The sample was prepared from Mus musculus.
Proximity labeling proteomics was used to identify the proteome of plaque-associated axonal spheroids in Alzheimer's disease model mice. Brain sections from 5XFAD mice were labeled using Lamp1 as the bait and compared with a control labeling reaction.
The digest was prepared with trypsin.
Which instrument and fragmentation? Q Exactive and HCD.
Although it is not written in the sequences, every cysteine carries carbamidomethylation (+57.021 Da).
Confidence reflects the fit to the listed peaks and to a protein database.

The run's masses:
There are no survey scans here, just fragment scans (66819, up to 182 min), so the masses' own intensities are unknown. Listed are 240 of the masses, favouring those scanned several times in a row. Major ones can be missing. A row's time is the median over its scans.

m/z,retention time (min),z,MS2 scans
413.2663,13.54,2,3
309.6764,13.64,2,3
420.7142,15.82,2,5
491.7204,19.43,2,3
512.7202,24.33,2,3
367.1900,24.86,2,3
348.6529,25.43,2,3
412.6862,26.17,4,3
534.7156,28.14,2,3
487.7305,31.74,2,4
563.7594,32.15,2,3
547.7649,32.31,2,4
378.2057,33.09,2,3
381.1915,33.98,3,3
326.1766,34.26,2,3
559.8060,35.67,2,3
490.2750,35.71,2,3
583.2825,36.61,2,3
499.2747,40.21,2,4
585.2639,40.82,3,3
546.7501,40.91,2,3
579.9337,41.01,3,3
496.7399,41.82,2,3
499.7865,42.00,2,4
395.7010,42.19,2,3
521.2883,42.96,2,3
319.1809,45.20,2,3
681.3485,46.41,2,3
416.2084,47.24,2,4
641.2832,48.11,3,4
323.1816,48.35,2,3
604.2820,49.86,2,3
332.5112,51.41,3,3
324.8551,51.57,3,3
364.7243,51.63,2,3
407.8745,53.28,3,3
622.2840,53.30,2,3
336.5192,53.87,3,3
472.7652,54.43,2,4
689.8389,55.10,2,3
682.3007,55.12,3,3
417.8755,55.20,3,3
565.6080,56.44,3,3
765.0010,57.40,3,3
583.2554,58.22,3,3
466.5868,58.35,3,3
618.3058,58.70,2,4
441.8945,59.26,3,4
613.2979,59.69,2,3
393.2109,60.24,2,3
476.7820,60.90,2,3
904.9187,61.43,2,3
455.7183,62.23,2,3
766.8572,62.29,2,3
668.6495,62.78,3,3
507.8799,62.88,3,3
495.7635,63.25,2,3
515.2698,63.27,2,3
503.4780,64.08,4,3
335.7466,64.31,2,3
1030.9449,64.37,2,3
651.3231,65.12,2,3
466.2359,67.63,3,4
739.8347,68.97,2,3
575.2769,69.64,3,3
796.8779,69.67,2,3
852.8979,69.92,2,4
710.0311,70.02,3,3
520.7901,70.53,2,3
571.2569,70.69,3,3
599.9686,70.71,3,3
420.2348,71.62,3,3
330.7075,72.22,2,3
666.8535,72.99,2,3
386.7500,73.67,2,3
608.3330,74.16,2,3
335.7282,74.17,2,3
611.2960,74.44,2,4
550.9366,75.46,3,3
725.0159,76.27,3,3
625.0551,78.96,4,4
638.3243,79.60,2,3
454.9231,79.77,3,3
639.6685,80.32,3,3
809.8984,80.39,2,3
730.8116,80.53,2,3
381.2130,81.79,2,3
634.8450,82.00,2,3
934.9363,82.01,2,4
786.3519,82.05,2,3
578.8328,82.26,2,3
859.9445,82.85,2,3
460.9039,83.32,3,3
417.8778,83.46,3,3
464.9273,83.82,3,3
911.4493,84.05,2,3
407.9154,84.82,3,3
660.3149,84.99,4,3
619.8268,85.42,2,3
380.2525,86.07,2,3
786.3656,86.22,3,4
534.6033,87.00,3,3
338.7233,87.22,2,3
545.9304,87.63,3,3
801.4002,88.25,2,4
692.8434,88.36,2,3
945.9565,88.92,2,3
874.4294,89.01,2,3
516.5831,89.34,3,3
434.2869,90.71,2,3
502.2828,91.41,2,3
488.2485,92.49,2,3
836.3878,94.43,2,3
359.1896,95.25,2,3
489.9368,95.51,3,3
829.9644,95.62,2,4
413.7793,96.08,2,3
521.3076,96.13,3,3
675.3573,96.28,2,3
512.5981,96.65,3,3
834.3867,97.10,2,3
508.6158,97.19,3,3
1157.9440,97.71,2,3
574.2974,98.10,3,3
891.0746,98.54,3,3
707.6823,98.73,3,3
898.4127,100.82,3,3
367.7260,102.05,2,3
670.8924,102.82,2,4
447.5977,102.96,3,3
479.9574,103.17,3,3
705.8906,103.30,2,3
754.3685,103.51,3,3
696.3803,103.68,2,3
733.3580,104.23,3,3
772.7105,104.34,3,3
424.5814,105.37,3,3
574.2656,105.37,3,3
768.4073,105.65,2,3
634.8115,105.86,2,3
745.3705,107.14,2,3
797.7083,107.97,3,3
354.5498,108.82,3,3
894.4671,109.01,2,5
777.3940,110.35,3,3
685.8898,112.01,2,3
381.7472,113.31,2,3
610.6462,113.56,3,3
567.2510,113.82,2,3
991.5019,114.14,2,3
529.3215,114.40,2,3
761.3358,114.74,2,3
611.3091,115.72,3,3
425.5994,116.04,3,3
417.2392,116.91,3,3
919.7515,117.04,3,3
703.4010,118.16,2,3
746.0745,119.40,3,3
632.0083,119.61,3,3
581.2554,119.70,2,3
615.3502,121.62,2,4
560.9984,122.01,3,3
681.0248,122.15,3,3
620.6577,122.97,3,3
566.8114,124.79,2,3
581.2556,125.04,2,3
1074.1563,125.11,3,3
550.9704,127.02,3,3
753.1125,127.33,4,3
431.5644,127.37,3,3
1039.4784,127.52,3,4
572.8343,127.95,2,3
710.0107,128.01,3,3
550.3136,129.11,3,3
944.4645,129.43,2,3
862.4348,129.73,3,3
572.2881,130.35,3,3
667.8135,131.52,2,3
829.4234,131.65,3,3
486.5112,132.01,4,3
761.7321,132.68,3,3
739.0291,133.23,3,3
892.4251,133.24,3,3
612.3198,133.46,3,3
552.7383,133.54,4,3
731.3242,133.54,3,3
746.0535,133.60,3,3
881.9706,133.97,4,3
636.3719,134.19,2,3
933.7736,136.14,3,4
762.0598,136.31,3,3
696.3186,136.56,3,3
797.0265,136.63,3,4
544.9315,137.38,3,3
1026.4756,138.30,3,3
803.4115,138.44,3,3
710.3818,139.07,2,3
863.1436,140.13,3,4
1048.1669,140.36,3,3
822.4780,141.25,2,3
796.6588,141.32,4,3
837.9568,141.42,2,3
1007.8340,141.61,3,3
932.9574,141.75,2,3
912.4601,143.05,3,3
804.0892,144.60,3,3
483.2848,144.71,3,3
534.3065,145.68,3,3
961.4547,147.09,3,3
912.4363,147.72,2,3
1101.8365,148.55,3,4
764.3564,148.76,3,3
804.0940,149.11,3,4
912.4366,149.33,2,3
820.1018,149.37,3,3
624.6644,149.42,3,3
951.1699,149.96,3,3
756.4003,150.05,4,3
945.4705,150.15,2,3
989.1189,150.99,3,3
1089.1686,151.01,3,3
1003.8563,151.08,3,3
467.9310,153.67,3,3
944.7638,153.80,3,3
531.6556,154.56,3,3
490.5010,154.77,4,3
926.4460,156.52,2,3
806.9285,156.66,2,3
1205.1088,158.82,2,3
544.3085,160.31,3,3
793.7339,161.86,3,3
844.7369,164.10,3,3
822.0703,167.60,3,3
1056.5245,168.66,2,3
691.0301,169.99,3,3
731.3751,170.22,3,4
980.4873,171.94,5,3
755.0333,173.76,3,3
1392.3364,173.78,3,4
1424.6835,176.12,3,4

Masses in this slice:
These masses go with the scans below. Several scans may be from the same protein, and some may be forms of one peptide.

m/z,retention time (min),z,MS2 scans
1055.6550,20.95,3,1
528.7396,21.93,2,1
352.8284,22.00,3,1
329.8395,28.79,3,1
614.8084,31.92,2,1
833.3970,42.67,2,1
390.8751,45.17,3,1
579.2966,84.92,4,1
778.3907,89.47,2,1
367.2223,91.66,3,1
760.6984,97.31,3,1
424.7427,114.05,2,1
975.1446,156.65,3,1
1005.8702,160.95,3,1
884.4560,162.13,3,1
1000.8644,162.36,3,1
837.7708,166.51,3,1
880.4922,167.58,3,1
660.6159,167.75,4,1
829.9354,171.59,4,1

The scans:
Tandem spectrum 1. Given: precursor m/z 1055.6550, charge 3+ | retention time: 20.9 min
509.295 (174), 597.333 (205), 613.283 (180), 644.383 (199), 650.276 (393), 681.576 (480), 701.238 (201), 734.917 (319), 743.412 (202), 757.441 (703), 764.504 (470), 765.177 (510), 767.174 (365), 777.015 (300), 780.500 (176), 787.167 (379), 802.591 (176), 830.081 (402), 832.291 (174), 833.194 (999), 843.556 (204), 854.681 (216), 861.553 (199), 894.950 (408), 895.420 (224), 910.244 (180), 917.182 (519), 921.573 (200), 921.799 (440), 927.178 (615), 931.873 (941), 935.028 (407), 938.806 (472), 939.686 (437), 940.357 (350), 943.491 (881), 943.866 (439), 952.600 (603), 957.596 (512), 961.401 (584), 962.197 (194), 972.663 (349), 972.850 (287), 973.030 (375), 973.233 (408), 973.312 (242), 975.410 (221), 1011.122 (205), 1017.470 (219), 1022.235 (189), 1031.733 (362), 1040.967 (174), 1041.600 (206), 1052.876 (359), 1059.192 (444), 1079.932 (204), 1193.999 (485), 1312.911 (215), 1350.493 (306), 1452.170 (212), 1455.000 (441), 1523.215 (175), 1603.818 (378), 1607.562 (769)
Best hit: not identified

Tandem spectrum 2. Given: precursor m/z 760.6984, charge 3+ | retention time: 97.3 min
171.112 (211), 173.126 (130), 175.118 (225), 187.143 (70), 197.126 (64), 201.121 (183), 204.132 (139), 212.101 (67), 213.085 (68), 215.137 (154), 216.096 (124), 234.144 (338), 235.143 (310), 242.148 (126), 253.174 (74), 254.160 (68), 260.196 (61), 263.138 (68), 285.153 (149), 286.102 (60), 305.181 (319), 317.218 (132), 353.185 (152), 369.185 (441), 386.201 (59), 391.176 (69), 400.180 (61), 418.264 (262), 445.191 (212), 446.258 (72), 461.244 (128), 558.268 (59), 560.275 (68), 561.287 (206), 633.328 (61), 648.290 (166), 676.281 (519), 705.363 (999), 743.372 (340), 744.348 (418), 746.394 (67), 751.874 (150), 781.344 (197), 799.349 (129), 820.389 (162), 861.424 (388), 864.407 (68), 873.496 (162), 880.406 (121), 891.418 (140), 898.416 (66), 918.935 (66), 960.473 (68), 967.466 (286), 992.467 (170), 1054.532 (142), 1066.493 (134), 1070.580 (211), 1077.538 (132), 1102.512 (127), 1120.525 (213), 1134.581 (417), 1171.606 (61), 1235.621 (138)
Best hit: YVPGTSGPSNTVQTADPFTGAGR
Conf.: 0.90
Alternatives: none
Source protein: Phospholipase A-2-activating protein (Plaa, P27612)
Matched peaks:
| m/z | ion |
|---|---|
| 175.118 | y_1 |
| 235.143 | a_2 |
| 263.138 | b_2 |
| 353.185 | y_7(2+) |
| 400.180 | internal PSNT |
| 461.244 | y_5 |
| 705.363 | y_7 |
| 820.389 | y_8 |
| 891.418 | y_9 |
| 992.467 | y_10 |
| 1102.512 | y_11-H2O |
| 1120.525 | y_11 |

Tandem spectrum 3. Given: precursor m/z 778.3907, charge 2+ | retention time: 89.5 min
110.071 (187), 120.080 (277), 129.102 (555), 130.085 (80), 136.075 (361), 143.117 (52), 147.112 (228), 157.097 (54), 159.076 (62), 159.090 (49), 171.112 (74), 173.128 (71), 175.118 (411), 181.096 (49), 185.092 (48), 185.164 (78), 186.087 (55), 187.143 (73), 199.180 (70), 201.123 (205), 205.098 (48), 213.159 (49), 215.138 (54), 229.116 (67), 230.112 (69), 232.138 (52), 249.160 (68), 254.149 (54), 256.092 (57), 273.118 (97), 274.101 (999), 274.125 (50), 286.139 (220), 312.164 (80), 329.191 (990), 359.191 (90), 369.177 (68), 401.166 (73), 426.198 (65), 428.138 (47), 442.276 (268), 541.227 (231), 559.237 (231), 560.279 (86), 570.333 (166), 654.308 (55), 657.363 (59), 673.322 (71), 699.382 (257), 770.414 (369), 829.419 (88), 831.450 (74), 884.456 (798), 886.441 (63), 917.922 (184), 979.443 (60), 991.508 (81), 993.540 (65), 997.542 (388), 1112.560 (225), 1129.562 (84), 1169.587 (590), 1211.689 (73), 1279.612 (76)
Best hit: TGDLGDINAEQLPGR
Conf.: 0.99
Alternatives: none
Source protein: Phospholipase A-2-activating protein (Plaa, P27612)
Matched peaks:
| m/z | ion |
|---|---|
| 143.117 | internal LG-CO |
| 159.076 | b_2 |
| 171.112 | internal LG |
| 175.118 | y_1 |
| 186.087 | internal NA |
| 201.123 | internal DL-CO |
| 229.116 | internal DL |
| 232.138 | y_2 |
| 256.092 | b_3-H2O |
| 274.101 | b_3 |
| 286.139 | internal GDL |
| 312.164 | y_3-NH3 |
| 329.191 | y_3 |
| 369.177 | b_4-H2O |
| 401.166 | internal DLGD |
| 426.198 | b_5-H2O |
| 442.276 | y_4 |
| 541.227 | b_6-H2O |
| 559.237 | b_6 |
| 570.333 | y_5 |
| 654.308 | b_7-H2O |
| 699.382 | y_6 |
| 770.414 | y_7 |
| 884.456 | y_8 |
| 997.542 | y_9 |
| 1112.560 | y_10 |
| 1169.587 | y_11 |

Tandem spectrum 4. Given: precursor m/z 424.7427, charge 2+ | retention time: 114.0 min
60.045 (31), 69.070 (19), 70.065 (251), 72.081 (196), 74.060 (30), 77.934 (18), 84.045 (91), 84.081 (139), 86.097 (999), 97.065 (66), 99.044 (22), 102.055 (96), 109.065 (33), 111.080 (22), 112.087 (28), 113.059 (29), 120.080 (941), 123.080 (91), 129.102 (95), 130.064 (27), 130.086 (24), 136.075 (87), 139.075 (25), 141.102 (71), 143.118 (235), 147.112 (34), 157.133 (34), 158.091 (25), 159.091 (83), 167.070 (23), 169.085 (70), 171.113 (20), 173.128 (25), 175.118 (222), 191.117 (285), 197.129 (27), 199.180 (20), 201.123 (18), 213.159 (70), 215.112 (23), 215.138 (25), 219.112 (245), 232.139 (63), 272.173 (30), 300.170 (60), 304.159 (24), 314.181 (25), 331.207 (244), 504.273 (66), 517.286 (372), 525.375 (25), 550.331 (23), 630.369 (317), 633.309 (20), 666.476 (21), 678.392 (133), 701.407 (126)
Best hit: FALWVGR
Conf.: 0.99
Alternatives: none
Source protein: Triple functional domain protein (Trio, Q0KL02)
Matched peaks:
| m/z | ion |
|---|---|
| 72.081 | Imm-V |
| 86.097 | Imm-L/I |
| 112.087 | Imm-R-NH3 |
| 120.080 | Imm-F |
| 158.091 | y_1-NH3 |
| 159.091 | Imm-W |
| 175.118 | y_1 |
| 191.117 | a_2 |
| 215.112 | y_2-NH3 |
| 219.112 | b_2 |
| 232.139 | y_2 |
| 272.173 | internal LW-CO |
| 300.170 | internal LW |
| 331.207 | y_3 |
| 517.286 | y_4 |
| 630.369 | y_5 |
| 701.407 | y_6 |

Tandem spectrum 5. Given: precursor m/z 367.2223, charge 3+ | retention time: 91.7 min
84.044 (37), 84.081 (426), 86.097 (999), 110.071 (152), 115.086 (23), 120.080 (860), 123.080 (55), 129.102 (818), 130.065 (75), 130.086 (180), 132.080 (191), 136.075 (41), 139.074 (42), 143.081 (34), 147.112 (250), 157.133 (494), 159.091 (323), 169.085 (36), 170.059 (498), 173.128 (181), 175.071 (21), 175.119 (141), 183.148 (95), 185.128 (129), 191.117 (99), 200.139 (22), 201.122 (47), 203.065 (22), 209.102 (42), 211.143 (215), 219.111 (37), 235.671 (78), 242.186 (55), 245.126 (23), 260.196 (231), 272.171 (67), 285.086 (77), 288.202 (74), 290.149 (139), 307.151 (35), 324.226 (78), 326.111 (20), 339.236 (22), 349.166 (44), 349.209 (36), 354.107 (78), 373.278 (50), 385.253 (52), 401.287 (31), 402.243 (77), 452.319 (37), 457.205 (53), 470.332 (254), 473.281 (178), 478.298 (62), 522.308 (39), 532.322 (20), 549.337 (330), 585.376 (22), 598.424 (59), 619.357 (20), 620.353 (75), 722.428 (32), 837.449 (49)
Best hit: WDSIKPLLK
Conf.: 0.99
Alternatives: none
Source protein: Triple functional domain protein (Trio, Q0KL02)
Matched peaks:
| m/z | ion |
|---|---|
| 84.081 | Imm-K-NH3 |
| 86.097 | Imm-L/I |
| 129.102 | y_1-H2O |
| 130.086 | y_1-NH3 |
| 147.112 | y_1 |
| 159.091 | Imm-W |
| 235.671 | y_4(2+) |
| 242.186 | y_2-H2O |
| 260.196 | y_2 |
| 307.151 | b_5-NH3(2+) |
| 324.226 | internal PLL |
| 339.236 | internal IKP |
| 373.278 | y_3 |
| 452.319 | y_4-H2O |
| 470.332 | y_4 |
| 598.424 | y_5 |

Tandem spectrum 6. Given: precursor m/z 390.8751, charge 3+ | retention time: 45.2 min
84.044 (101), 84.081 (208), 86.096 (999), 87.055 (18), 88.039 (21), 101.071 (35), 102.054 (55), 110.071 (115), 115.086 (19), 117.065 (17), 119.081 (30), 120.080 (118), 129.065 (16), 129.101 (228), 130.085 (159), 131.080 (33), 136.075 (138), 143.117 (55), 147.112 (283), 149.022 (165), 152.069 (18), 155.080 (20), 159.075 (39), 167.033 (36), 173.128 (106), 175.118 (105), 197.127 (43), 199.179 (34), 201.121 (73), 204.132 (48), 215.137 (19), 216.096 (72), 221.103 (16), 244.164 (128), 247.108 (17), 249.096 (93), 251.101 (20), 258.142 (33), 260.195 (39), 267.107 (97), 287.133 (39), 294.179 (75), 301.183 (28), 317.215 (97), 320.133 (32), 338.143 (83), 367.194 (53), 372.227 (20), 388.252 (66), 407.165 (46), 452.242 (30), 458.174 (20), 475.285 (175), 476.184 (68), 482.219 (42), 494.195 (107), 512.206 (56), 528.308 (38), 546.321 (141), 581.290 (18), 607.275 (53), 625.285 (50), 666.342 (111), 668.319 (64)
Best hit: EHASSLASAGLK
Conf.: 0.99
Alternatives: none
Source protein: ERC protein 2 (Erc2, Q6PH08)
Matched peaks:
| m/z | ion |
|---|---|
| 84.044 | Imm-E-H2O |
| 84.081 | Imm-K-NH3 |
| 86.096 | Imm-L/I |
| 101.071 | internal AG-CO |
| 102.054 | a_1 |
| 110.071 | Imm-H |
| 129.065 | internal AG |
| 129.101 | y_1-H2O |
| 130.085 | y_1-NH3 |
| 131.080 | internal AS-CO |
| 147.112 | y_1 |
| 159.075 | internal AS |
| 173.128 | internal SL-CO |
| 201.121 | internal SL |
| 216.096 | internal SAG |
| 249.096 | b_2-H2O |
| 260.195 | y_2 |
| 267.107 | b_2 |
| 287.133 | internal ASAG |
| 317.215 | y_3 |
| 320.133 | b_3-H2O |
| 338.143 | b_3 |
| 388.252 | y_4 |
| 407.165 | b_4-H2O |
| 475.285 | y_5 |
| 494.195 | b_5-H2O |
| 512.206 | b_5 |
| 528.308 | y_6-H2O |
| 546.321 | y_6 |
| 607.275 | b_6-H2O |
| 625.285 | b_6 |

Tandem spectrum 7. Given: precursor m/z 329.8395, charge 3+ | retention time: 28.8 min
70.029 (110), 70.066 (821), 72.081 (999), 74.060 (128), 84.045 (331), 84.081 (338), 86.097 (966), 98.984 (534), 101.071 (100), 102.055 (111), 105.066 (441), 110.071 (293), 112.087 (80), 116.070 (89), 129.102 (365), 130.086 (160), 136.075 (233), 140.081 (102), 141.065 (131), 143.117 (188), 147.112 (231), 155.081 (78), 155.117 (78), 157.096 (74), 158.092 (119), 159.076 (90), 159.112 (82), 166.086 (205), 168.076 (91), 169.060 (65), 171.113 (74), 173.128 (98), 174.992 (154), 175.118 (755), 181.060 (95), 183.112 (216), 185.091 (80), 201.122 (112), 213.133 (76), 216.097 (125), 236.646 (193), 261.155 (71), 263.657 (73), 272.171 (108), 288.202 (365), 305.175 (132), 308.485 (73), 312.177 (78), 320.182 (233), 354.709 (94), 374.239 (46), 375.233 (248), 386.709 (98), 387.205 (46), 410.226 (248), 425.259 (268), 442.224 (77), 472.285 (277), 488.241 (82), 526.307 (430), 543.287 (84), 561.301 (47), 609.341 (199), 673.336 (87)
Best hit: SQVM[+15.9949]THLR
Conf.: 0.99
Alternatives: none
Source protein: Amyloid-beta precursor protein (App, P12023)
Matched peaks:
| m/z | ion |
|---|---|
| 72.081 | Imm-V |
| 74.060 | Imm-T |
| 84.045 | Imm-Q-NH3 |
| 86.097 | Imm-L/I |
| 101.071 | Imm-Q |
| 110.071 | Imm-H |
| 112.087 | Imm-R-NH3 |
| 158.092 | y_1-NH3 |
| 175.118 | y_1 |
| 213.133 | y_3(2+) |
| 216.097 | b_2 |
| 263.657 | y_4(2+) |
| 288.202 | y_2 |
| 354.709 | y_6-CH4SO(2+) |
| 386.709 | y_6(2+) |
| 425.259 | y_3 |
| 442.224 | y_7-NH3(2+) |
| 526.307 | y_4 |
| 609.341 | y_5-CH4SO |
| 673.336 | y_5 |

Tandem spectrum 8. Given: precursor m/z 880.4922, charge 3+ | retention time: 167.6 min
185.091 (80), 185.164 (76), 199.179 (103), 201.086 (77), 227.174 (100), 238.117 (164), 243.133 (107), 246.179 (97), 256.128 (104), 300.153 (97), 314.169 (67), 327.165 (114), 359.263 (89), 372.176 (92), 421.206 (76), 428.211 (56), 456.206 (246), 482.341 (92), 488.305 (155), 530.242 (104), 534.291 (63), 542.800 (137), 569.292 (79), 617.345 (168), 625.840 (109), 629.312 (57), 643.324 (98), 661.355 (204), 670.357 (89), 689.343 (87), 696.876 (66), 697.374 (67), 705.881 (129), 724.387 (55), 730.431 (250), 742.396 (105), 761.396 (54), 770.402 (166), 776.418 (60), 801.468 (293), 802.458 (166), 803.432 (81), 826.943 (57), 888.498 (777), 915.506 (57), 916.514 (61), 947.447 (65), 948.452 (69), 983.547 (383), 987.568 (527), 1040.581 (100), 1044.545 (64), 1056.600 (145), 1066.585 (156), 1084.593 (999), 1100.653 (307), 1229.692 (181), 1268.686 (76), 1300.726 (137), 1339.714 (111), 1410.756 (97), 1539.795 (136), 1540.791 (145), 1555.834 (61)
Best hit: LLVRPTSSETPSAAELVSAIEELVK
Conf.: 0.99
Alternatives: none
Source protein: Triple functional domain protein (Trio, Q0KL02)
Matched peaks:
| m/z | ion |
|---|---|
| 185.091 | internal PS |
| 199.179 | a_2 |
| 201.086 | internal AE |
| 227.174 | b_2 |
| 238.117 | internal PSA-H2O |
| 243.133 | internal EL |
| 246.179 | y_2 |
| 256.128 | internal PSA |
| 314.169 | internal AEL |
| 327.165 | internal PSAA |
| 359.263 | y_3 |
| 372.176 | internal IEE |
| 456.206 | internal PSAAE |
| 482.341 | b_4 |
| 488.305 | y_4 |
| 534.291 | b_10-NH3(2+) |
| 542.800 | b_10(2+) |
| 569.292 | internal PSAAEL |
| 617.345 | y_5 |
| 625.840 | b_12-H2O(2+) |
| 661.355 | b_13-H2O(2+) |
| 670.357 | b_13(2+) |
| 696.876 | b_14-H2O(2+) |
| 697.374 | b_14-H2O(2+) iso1 |
| 705.881 | b_14(2+) |
| 730.431 | y_6 |
| 761.396 | b_15-H2O(2+) |
| 770.402 | b_15(2+) |
| 801.468 | y_7 |
| 826.943 | b_16(2+) |
| 888.498 | y_8 |
| 983.547 | b_9 |
| 987.568 | y_9 |
| 1056.600 | a_10 |
| 1066.585 | b_10-H2O |
| 1084.593 | b_10 |
| 1100.653 | y_10 |
| 1229.692 | y_11 |
| 1268.686 | b_12 |
| 1300.726 | y_12 |
| 1339.714 | b_13 |
| 1410.756 | b_14 |
| 1539.795 | b_15 |
| 1540.791 | b_15 iso1 |
| 1555.834 | y_15 |

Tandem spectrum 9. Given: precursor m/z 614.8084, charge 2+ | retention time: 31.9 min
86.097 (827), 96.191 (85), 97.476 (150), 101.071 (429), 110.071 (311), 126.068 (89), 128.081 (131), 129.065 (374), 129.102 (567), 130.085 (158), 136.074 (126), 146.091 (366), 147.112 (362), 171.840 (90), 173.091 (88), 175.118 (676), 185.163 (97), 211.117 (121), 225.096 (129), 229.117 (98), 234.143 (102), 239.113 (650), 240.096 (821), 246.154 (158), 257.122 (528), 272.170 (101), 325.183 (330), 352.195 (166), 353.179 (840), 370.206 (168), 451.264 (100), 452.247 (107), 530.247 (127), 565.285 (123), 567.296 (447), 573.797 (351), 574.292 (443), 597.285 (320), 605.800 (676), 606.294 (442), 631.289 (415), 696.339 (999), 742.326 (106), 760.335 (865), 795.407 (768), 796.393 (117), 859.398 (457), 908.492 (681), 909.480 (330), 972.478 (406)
Best hit: QQLVETHM[+15.9949]AR
Conf.: 0.99
Alternatives: none
Source protein: Amyloid-beta precursor protein (App, P12023)
Matched peaks:
| m/z | ion |
|---|---|
| 86.097 | Imm-L/I |
| 101.071 | a_1 |
| 110.071 | Imm-H |
| 175.118 | y_1 |
| 229.117 | internal VE |
| 239.113 | b_2-H2O |
| 240.096 | b_2-NH3 |
| 246.154 | y_2 |
| 257.122 | b_2 |
| 352.195 | b_3-H2O |
| 353.179 | b_3-NH3 |
| 370.206 | b_3 |
| 451.264 | b_4-H2O |
| 452.247 | b_4-NH3 |
| 530.247 | y_4 |
| 567.296 | y_5-CH4SO |
| 605.800 | p-H2O(2+) |
| 606.294 | p-NH3(2+) |
| 631.289 | y_5 |
| 696.339 | y_6-CH4SO |
| 742.326 | y_6-H2O |
| 760.335 | y_6 |
| 795.407 | y_7-CH4SO |
| 859.398 | y_7 |
| 908.492 | y_8-CH4SO |
| 972.478 | y_8 |

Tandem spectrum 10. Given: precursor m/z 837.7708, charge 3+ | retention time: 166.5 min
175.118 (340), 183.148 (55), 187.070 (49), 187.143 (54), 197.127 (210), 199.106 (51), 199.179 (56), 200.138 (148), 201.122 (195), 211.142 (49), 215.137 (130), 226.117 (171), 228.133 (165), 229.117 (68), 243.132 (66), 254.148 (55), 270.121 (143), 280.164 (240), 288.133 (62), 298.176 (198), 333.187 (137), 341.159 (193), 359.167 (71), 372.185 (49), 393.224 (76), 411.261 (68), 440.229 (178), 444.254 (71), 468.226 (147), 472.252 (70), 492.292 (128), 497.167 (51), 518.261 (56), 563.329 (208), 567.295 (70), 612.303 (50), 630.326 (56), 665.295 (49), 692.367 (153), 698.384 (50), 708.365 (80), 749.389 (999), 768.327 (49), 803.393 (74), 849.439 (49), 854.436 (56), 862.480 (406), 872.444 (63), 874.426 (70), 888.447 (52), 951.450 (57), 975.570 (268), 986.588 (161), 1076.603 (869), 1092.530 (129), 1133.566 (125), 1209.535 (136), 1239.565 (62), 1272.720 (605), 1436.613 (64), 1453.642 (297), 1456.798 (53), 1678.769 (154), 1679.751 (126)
Best hit: WTAISALEYGM[+15.9949]PVTLIGEAVFAR
Conf.: 0.99
Alternatives: none
Source protein: 6-phosphogluconate dehydrogenase, decarboxylating (Pgd, Q9DCD0)
Matched peaks:
| m/z | ion |
|---|---|
| 175.118 | y_1 |
| 187.070 | internal GE |
| 187.143 | internal TL-CO |
| 197.127 | internal PV |
| 201.122 | internal IS |
| 215.137 | internal TL |
| 243.132 | internal LE |
| 270.121 | b_2-H2O |
| 280.164 | internal PVT-H2O |
| 288.133 | b_2 |
| 298.176 | internal PVT |
| 341.159 | b_3-H2O |
| 359.167 | b_3 |
| 393.224 | y_3 |
| 411.261 | internal PVTL |
| 472.252 | b_4 |
| 492.292 | y_4 |
| 497.167 | internal EYGM[+15.9949] |
| 563.329 | y_5 |
| 612.303 | b_6-H2O |
| 630.326 | b_6 |
| 692.367 | y_6 |
| 749.389 | y_7 |
| 854.436 | b_8-H2O |
| 862.480 | y_8 |
| 872.444 | b_8 |
| 975.570 | y_9 |
| 1076.603 | y_10 |
| 1092.530 | b_10 |
| 1239.565 | b_11 |
| 1272.720 | y_12 |

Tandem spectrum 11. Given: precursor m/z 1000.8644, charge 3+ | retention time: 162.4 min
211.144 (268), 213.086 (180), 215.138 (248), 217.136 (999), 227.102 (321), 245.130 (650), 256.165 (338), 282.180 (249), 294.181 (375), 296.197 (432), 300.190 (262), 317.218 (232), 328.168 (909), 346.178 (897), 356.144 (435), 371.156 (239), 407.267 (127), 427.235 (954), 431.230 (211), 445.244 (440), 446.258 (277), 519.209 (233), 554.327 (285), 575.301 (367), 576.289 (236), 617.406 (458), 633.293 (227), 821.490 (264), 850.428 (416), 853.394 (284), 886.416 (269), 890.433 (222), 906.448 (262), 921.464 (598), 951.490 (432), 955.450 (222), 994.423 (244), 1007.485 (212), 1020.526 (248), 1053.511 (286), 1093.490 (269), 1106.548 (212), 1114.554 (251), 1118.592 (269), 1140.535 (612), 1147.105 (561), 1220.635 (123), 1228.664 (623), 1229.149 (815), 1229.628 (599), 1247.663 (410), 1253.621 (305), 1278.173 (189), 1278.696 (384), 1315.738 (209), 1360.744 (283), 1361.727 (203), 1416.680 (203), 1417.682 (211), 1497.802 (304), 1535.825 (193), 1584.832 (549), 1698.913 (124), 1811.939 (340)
Best hit: MITVVYGPDLVNISHLNLVAFQEEVAK with an M+1 precursor
Conf.: 0.85
Alternatives: none
Source protein: 1-phosphatidylinositol 4,5-bisphosphate phosphodiesterase beta-1 (Plcb1, Q9Z1B3)
Matched peaks:
| m/z | ion |
|---|---|
| 213.086 | internal PD |
| 215.138 | internal IT |
| 217.136 | a_2 |
| 245.130 | b_2 |
| 300.190 | y_3-NH3 |
| 317.218 | y_3 |
| 328.168 | b_3-H2O |
| 346.178 | b_3 |
| 427.235 | b_4-H2O |
| 445.244 | b_4 |
| 446.258 | y_4 |
| 575.301 | y_5 |
| 850.428 | y_7 |
| 921.464 | y_8 |
| 1020.526 | y_9 |
| 1118.592 | y_20(2+) |
| 1147.105 | y_21(2+) |
| 1229.628 | y_11-H2O |
| 1247.663 | y_11 |
| 1278.173 | y_23(2+) |
| 1360.744 | y_12 |
| 1497.802 | y_13 |
| 1584.832 | y_14 |
| 1811.939 | y_16 |

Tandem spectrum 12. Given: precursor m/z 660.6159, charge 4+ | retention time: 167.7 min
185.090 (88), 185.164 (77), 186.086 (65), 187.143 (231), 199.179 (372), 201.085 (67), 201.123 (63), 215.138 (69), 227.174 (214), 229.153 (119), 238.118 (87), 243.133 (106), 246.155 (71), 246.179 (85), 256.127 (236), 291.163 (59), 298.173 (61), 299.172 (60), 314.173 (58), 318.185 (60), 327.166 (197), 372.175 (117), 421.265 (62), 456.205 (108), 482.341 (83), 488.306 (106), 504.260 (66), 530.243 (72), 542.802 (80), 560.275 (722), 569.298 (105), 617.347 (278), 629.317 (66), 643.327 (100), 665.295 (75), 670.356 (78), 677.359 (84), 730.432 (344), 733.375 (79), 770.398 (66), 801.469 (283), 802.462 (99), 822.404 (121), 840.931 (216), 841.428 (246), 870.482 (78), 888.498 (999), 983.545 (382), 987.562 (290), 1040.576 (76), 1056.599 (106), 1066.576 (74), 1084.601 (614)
The same neutral mass as scan 8, at another charge and at about the same time. Recurring here: that scan's b_15(2+), y_2, y_4, y_5, y_6, y_7, y_8 and y_9.
Best hit: LLVRPTSSETPSAAELVSAIEELVK
Conf.: 0.99
Alternatives: none
Source protein: Triple functional domain protein (Trio, Q0KL02)
Matched peaks:
| m/z | ion |
|---|---|
| 185.090 | internal PS |
| 199.179 | a_2 |
| 201.085 | internal AE |
| 215.138 | internal EL-CO |
| 227.174 | b_2 |
| 229.153 | y_2-NH3 |
| 238.118 | internal PSA-H2O |
| 243.133 | internal EL |
| 246.179 | y_2 |
| 256.127 | internal PSA |
| 327.166 | internal PSAA |
| 372.175 | internal IEE |
| 456.205 | internal PSAAE |
| 482.341 | b_4 |
| 488.306 | y_4 |
| 542.802 | b_10(2+) |
| 617.347 | y_5 |
| 670.356 | b_13(2+) |
| 730.432 | y_6 |
| 770.398 | b_15(2+) |
| 801.469 | y_7 |
| 870.482 | y_8-H2O |
| 888.498 | y_8 |
| 983.545 | b_9 |
| 987.562 | y_9 |
| 1056.599 | a_10 |
| 1066.576 | b_10-H2O |
| 1084.601 | b_10 |

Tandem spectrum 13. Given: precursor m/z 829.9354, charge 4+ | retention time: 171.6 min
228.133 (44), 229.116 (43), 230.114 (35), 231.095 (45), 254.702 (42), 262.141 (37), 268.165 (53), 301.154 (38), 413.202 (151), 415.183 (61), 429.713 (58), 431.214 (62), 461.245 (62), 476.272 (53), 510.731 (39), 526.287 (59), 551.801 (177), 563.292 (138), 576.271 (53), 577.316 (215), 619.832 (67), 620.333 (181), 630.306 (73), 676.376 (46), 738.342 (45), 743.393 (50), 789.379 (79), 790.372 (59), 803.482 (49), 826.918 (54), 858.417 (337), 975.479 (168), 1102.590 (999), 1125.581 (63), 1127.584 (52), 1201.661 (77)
Best hit: unassigned
Seems to contain ions of: GHHVAQLDPLGILDADLDSFVPSDLITTIDK/4 at m/z 829.68, with y_2 262.141, b_4 431.214, y_4 476.272, y_5 577.316, b_7 743.393, y_7 803.482, b_8 858.417, b_11 1125.581, y_11 1201.661

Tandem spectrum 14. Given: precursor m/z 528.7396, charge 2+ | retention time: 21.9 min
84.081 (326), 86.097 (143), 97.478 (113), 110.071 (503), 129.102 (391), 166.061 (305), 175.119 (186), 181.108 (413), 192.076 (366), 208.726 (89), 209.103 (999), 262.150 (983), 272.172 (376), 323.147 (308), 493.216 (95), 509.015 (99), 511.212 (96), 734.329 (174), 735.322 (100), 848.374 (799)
Best hit: AHNIEDDSR
Conf.: 0.99
Alternatives: none
Source protein: ERC protein 2 (Erc2, Q6PH08)
Matched peaks:
| m/z | ion |
|---|---|
| 86.097 | Imm-L/I |
| 110.071 | Imm-H |
| 175.119 | y_1 |
| 181.108 | a_2 |
| 209.103 | b_2 |
| 262.150 | y_2 |
| 323.147 | b_3 |
| 493.216 | y_8(2+) |
| 734.329 | y_6 |
| 848.374 | y_7 |

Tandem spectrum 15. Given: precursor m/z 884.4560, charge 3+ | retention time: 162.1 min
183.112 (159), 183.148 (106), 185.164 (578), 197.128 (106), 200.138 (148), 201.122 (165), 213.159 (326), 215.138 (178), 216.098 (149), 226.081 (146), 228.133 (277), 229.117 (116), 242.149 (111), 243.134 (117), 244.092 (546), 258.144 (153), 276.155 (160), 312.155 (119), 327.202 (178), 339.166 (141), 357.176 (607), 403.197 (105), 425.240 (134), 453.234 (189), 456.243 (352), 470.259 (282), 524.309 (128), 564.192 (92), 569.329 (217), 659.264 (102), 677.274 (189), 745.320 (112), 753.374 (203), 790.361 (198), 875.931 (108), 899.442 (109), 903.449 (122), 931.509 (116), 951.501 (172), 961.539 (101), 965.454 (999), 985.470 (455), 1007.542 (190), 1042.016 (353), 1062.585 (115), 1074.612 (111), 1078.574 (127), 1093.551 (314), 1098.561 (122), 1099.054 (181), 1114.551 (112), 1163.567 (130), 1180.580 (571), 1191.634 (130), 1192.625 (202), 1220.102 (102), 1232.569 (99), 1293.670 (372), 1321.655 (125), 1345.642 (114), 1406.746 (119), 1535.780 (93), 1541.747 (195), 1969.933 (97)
Best hit: VLNELIGDFDELLSKPDYNSIEK
Conf.: 0.99
Alternatives: none
Source protein: Adenylate cyclase type 9 (Adcy9, P51830)
Matched peaks:
| m/z | ion |
|---|---|
| 183.112 | internal LS-H2O |
| 185.164 | a_2 |
| 200.138 | internal LN-CO |
| 201.122 | internal LS |
| 213.159 | b_2 |
| 215.138 | internal EL-CO |
| 216.098 | internal NE-CO |
| 226.081 | internal NE-H2O |
| 228.133 | internal LN |
| 243.134 | internal EL |
| 244.092 | internal NE |
| 258.144 | y_2-H2O |
| 276.155 | y_2 |
| 327.202 | b_3 |
| 339.166 | internal LNE-H2O |
| 357.176 | internal LNE |
| 456.243 | b_4 |
| 470.259 | internal LNEL |
| 569.329 | b_5 |
| 753.374 | y_6 |
| 899.442 | y_15(2+) |
| 965.454 | y_8 |
| 985.470 | y_17(2+) |
| 1042.016 | y_18(2+) |
| 1093.551 | y_9 |
| 1098.561 | y_19(2+) |
| 1099.054 | y_19(2+) iso1 |
| 1163.567 | y_10-NH3 |
| 1180.580 | y_10 |
| 1220.102 | y_21(2+) |
| 1293.670 | y_11 |
| 1406.746 | y_12 |
| 1535.780 | y_13 |
| 1969.933 | y_17 |

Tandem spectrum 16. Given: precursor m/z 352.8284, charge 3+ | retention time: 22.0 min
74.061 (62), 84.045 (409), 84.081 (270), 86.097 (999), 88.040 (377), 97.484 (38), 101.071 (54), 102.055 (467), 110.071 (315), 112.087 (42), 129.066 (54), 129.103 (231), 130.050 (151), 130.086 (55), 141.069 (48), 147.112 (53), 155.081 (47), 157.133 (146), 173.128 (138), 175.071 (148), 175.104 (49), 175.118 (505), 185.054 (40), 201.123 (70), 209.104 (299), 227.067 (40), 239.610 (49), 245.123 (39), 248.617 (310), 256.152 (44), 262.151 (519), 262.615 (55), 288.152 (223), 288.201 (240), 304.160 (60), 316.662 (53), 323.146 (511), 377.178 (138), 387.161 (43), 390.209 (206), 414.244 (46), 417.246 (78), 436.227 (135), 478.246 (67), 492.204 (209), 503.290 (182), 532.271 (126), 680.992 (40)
Same neutral mass as scan 14, at another charge and at about the same time. Shared peaks include scan 14's b_2, b_3, y_1 and y_2.
Best hit: AHNIEDDSR
Conf.: 0.99
Alternatives: none
Source protein: ERC protein 2 (Erc2, Q6PH08)
Matched peaks:
| m/z | ion |
|---|---|
| 84.045 | Imm-E-H2O |
| 86.097 | Imm-L/I |
| 88.040 | Imm-D |
| 102.055 | Imm-E |
| 110.071 | Imm-H |
| 112.087 | Imm-R-NH3 |
| 175.118 | y_1 |
| 209.104 | b_2 |
| 245.123 | y_2-NH3 |
| 262.151 | y_2 |
| 323.146 | b_3 |
| 377.178 | y_3 |
| 436.227 | b_4 |
| 492.204 | y_4 |

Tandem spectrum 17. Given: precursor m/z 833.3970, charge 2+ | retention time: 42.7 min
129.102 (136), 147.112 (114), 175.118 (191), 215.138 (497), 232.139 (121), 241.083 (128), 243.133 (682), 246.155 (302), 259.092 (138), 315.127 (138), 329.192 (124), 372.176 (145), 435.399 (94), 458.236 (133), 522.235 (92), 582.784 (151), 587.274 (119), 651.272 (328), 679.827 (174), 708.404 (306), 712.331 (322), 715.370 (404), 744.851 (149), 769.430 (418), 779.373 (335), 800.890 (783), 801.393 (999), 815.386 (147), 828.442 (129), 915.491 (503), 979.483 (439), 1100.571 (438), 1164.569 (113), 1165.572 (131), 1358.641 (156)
Best hit: not identified

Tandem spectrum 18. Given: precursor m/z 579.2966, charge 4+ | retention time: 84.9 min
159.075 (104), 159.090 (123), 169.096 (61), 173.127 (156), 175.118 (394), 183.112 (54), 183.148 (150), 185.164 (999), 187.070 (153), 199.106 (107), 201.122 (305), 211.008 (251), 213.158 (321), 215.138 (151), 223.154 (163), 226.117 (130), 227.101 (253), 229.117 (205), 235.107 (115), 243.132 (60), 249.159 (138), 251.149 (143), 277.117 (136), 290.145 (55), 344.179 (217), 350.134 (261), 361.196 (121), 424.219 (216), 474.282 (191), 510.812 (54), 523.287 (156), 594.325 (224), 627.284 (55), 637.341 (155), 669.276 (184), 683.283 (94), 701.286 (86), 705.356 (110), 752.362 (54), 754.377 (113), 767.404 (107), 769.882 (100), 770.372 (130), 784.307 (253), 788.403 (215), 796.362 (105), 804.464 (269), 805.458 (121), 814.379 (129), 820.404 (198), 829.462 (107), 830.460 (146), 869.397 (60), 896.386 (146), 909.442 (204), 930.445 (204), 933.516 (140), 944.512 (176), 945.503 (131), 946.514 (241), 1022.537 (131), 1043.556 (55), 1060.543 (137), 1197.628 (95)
Best hit: IVGEYLTGM[+15.9949]HHQQPIAVGGYK
Conf.: 0.90
Alternatives: none
Source protein: [Pyruvate dehydrogenase [acetyl-transferring]]-phosphatase 1, mitochondrial (Pdp1, Q3UV70)
Matched peaks:
| m/z | ion |
|---|---|
| 185.164 | a_2 |
| 213.158 | b_2 |
| 350.134 | internal GEY |
| 424.219 | y_4 |
| 523.287 | y_5 |
| 594.325 | y_6 |
| 769.882 | y_14(2+) |
| 788.403 | y_15-CH4SO(2+) |
| 804.464 | y_8 |
| 820.404 | y_15(2+) |
| 1043.556 | y_10-NH3 |
| 1197.628 | y_11 |

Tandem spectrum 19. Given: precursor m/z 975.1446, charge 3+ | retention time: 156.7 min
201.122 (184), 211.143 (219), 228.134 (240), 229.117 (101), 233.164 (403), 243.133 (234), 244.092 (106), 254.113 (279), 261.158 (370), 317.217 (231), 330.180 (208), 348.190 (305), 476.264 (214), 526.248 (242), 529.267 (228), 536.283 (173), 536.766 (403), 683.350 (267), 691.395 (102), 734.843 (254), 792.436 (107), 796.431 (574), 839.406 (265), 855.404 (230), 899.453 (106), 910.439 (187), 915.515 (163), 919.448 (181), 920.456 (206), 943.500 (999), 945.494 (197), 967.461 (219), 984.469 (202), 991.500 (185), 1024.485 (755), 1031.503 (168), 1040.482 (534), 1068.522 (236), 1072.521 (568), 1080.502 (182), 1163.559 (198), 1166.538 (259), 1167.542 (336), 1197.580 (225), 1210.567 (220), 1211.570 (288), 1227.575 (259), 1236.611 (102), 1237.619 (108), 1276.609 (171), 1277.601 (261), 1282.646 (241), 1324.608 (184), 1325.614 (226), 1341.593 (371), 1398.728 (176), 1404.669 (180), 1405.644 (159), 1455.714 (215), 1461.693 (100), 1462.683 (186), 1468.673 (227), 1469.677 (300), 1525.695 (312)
Best hit: HGDLLFLFPSSLAGPSSEM[+15.9949]ETSTSVGLK
Conf.: 0.90
Alternatives: none
Source protein: Nuclear protein localization protein 4 homolog (Nploc4, P60670)
Matched peaks:
| m/z | ion |
|---|---|
| 317.217 | y_3 |
| 526.248 | y_10-NH3(2+) |
| 536.283 | b_5 |
| 683.350 | b_6 |
| 691.395 | y_7 |
| 734.843 | y_14(2+) |
| 792.436 | y_8 |
| 796.431 | b_7 |
| 855.404 | y_17(2+) |
| 919.448 | b_18-H2O(2+) |
| 943.500 | b_8 |
| 1068.522 | y_10 |
| 1398.728 | b_13 |
| 1404.669 | y_14-CH4SO |
| 1461.693 | y_15-CH4SO |
| 1468.673 | y_14 |
| 1469.677 | y_14 iso1 |
| 1525.695 | y_15 |

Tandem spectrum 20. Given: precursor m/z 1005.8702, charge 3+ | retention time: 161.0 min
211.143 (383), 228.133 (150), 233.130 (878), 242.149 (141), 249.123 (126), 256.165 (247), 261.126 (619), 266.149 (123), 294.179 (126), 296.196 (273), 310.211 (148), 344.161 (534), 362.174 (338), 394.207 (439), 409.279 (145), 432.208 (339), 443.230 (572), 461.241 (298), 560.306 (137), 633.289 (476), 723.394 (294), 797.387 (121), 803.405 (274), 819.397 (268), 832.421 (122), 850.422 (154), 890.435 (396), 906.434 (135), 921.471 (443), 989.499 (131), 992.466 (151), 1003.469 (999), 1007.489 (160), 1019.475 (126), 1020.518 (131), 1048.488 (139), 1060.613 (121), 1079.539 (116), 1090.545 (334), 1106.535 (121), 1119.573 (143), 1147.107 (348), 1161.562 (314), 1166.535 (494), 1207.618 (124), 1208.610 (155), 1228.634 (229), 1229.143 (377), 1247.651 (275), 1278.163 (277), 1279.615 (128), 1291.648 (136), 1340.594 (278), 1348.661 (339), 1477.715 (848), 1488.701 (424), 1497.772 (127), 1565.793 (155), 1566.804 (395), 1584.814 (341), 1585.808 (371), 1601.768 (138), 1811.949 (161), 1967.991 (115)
Best hit: M[+15.9949]ITVVYGPDLVNISHLNLVAFQEEVAK
Conf.: 0.90
Alternatives: none
Source protein: 1-phosphatidylinositol 4,5-bisphosphate phosphodiesterase beta-1 (Plcb1, Q9Z1B3)
Matched peaks:
| m/z | ion |
|---|---|
| 233.130 | a_2 |
| 261.126 | b_2 |
| 344.161 | b_3-H2O |
| 362.174 | b_3 |
| 443.230 | b_4-H2O |
| 461.241 | b_4 |
| 560.306 | b_5 |
| 832.421 | y_7-H2O |
| 850.422 | y_7 |
| 921.471 | y_8 |
| 989.499 | b_18-H2O(2+) |
| 992.466 | b_9 |
| 1020.518 | y_9 |
| 1147.107 | y_21(2+) |
| 1228.634 | y_22(2+) |
| 1229.143 | y_22(2+) iso1 |
| 1247.651 | y_11 |
| 1278.163 | y_23(2+) |
| 1497.772 | y_13 |
| 1566.804 | y_14-H2O |
| 1584.814 | y_14 |
| 1585.808 | y_14 iso1 |
| 1811.949 | y_16 |

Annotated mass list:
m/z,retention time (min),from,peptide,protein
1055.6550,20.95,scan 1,unknown,-
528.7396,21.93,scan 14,AHNIEDDSR,Erc2
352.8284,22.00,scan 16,AHNIEDDSR,Erc2
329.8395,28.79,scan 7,SQVM[+15.9949]THLR,App
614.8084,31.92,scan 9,QQLVETHM[+15.9949]AR,App
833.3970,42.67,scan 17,unknown,-
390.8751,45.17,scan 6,EHASSLASAGLK,Erc2
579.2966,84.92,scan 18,IVGEYLTGM[+15.9949]HHQQPIAVGGYK,Pdp1
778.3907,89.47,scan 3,TGDLGDINAEQLPGR,Plaa
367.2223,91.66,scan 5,WDSIKPLLK,Trio
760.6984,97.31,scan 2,YVPGTSGPSNTVQTADPFTGAGR,Plaa
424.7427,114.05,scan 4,FALWVGR,Trio
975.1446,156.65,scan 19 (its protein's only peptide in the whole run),HGDLLFLFPSSLAGPSSEM[+15.9949]ETSTSVGLK,Nploc4 (rests on one peptide)
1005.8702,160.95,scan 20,M[+15.9949]ITVVYGPDLVNISHLNLVAFQEEVAK,Plcb1
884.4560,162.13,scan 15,VLNELIGDFDELLSKPDYNSIEK,Adcy9
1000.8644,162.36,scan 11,MITVVYGPDLVNISHLNLVAFQEEVAK with an M+1 precursor,Plcb1
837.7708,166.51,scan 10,WTAISALEYGM[+15.9949]PVTLIGEAVFAR,Pgd
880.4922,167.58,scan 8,LLVRPTSSETPSAAELVSAIEELVK,Trio
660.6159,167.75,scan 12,LLVRPTSSETPSAAELVSAIEELVK,Trio
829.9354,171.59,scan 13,unknown,-

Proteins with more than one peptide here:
- Scans 2 and 3: 2 peptides of Phospholipase A-2-activating protein (Plaa, P27612). These scans cover residues 326-340 and 477-499 of its 794 residues.
- Scans 4, 5, 8 and 12: 3 peptides of Triple functional domain protein (Trio, Q0KL02). These scans cover residues 135-143, 1555-1561 and 1894-1918 of its 3102 residues.
- Scans 6, 14 and 16: 2 peptides of ERC protein 2 (Erc2, Q6PH08). These scans cover residues 648-659 and 688-696 of its 957 residues.
- Scans 7 and 9: 2 peptides of Amyloid-beta precursor protein (App, P12023). These scans cover residues 451-460 and 528-535 of its 770 residues.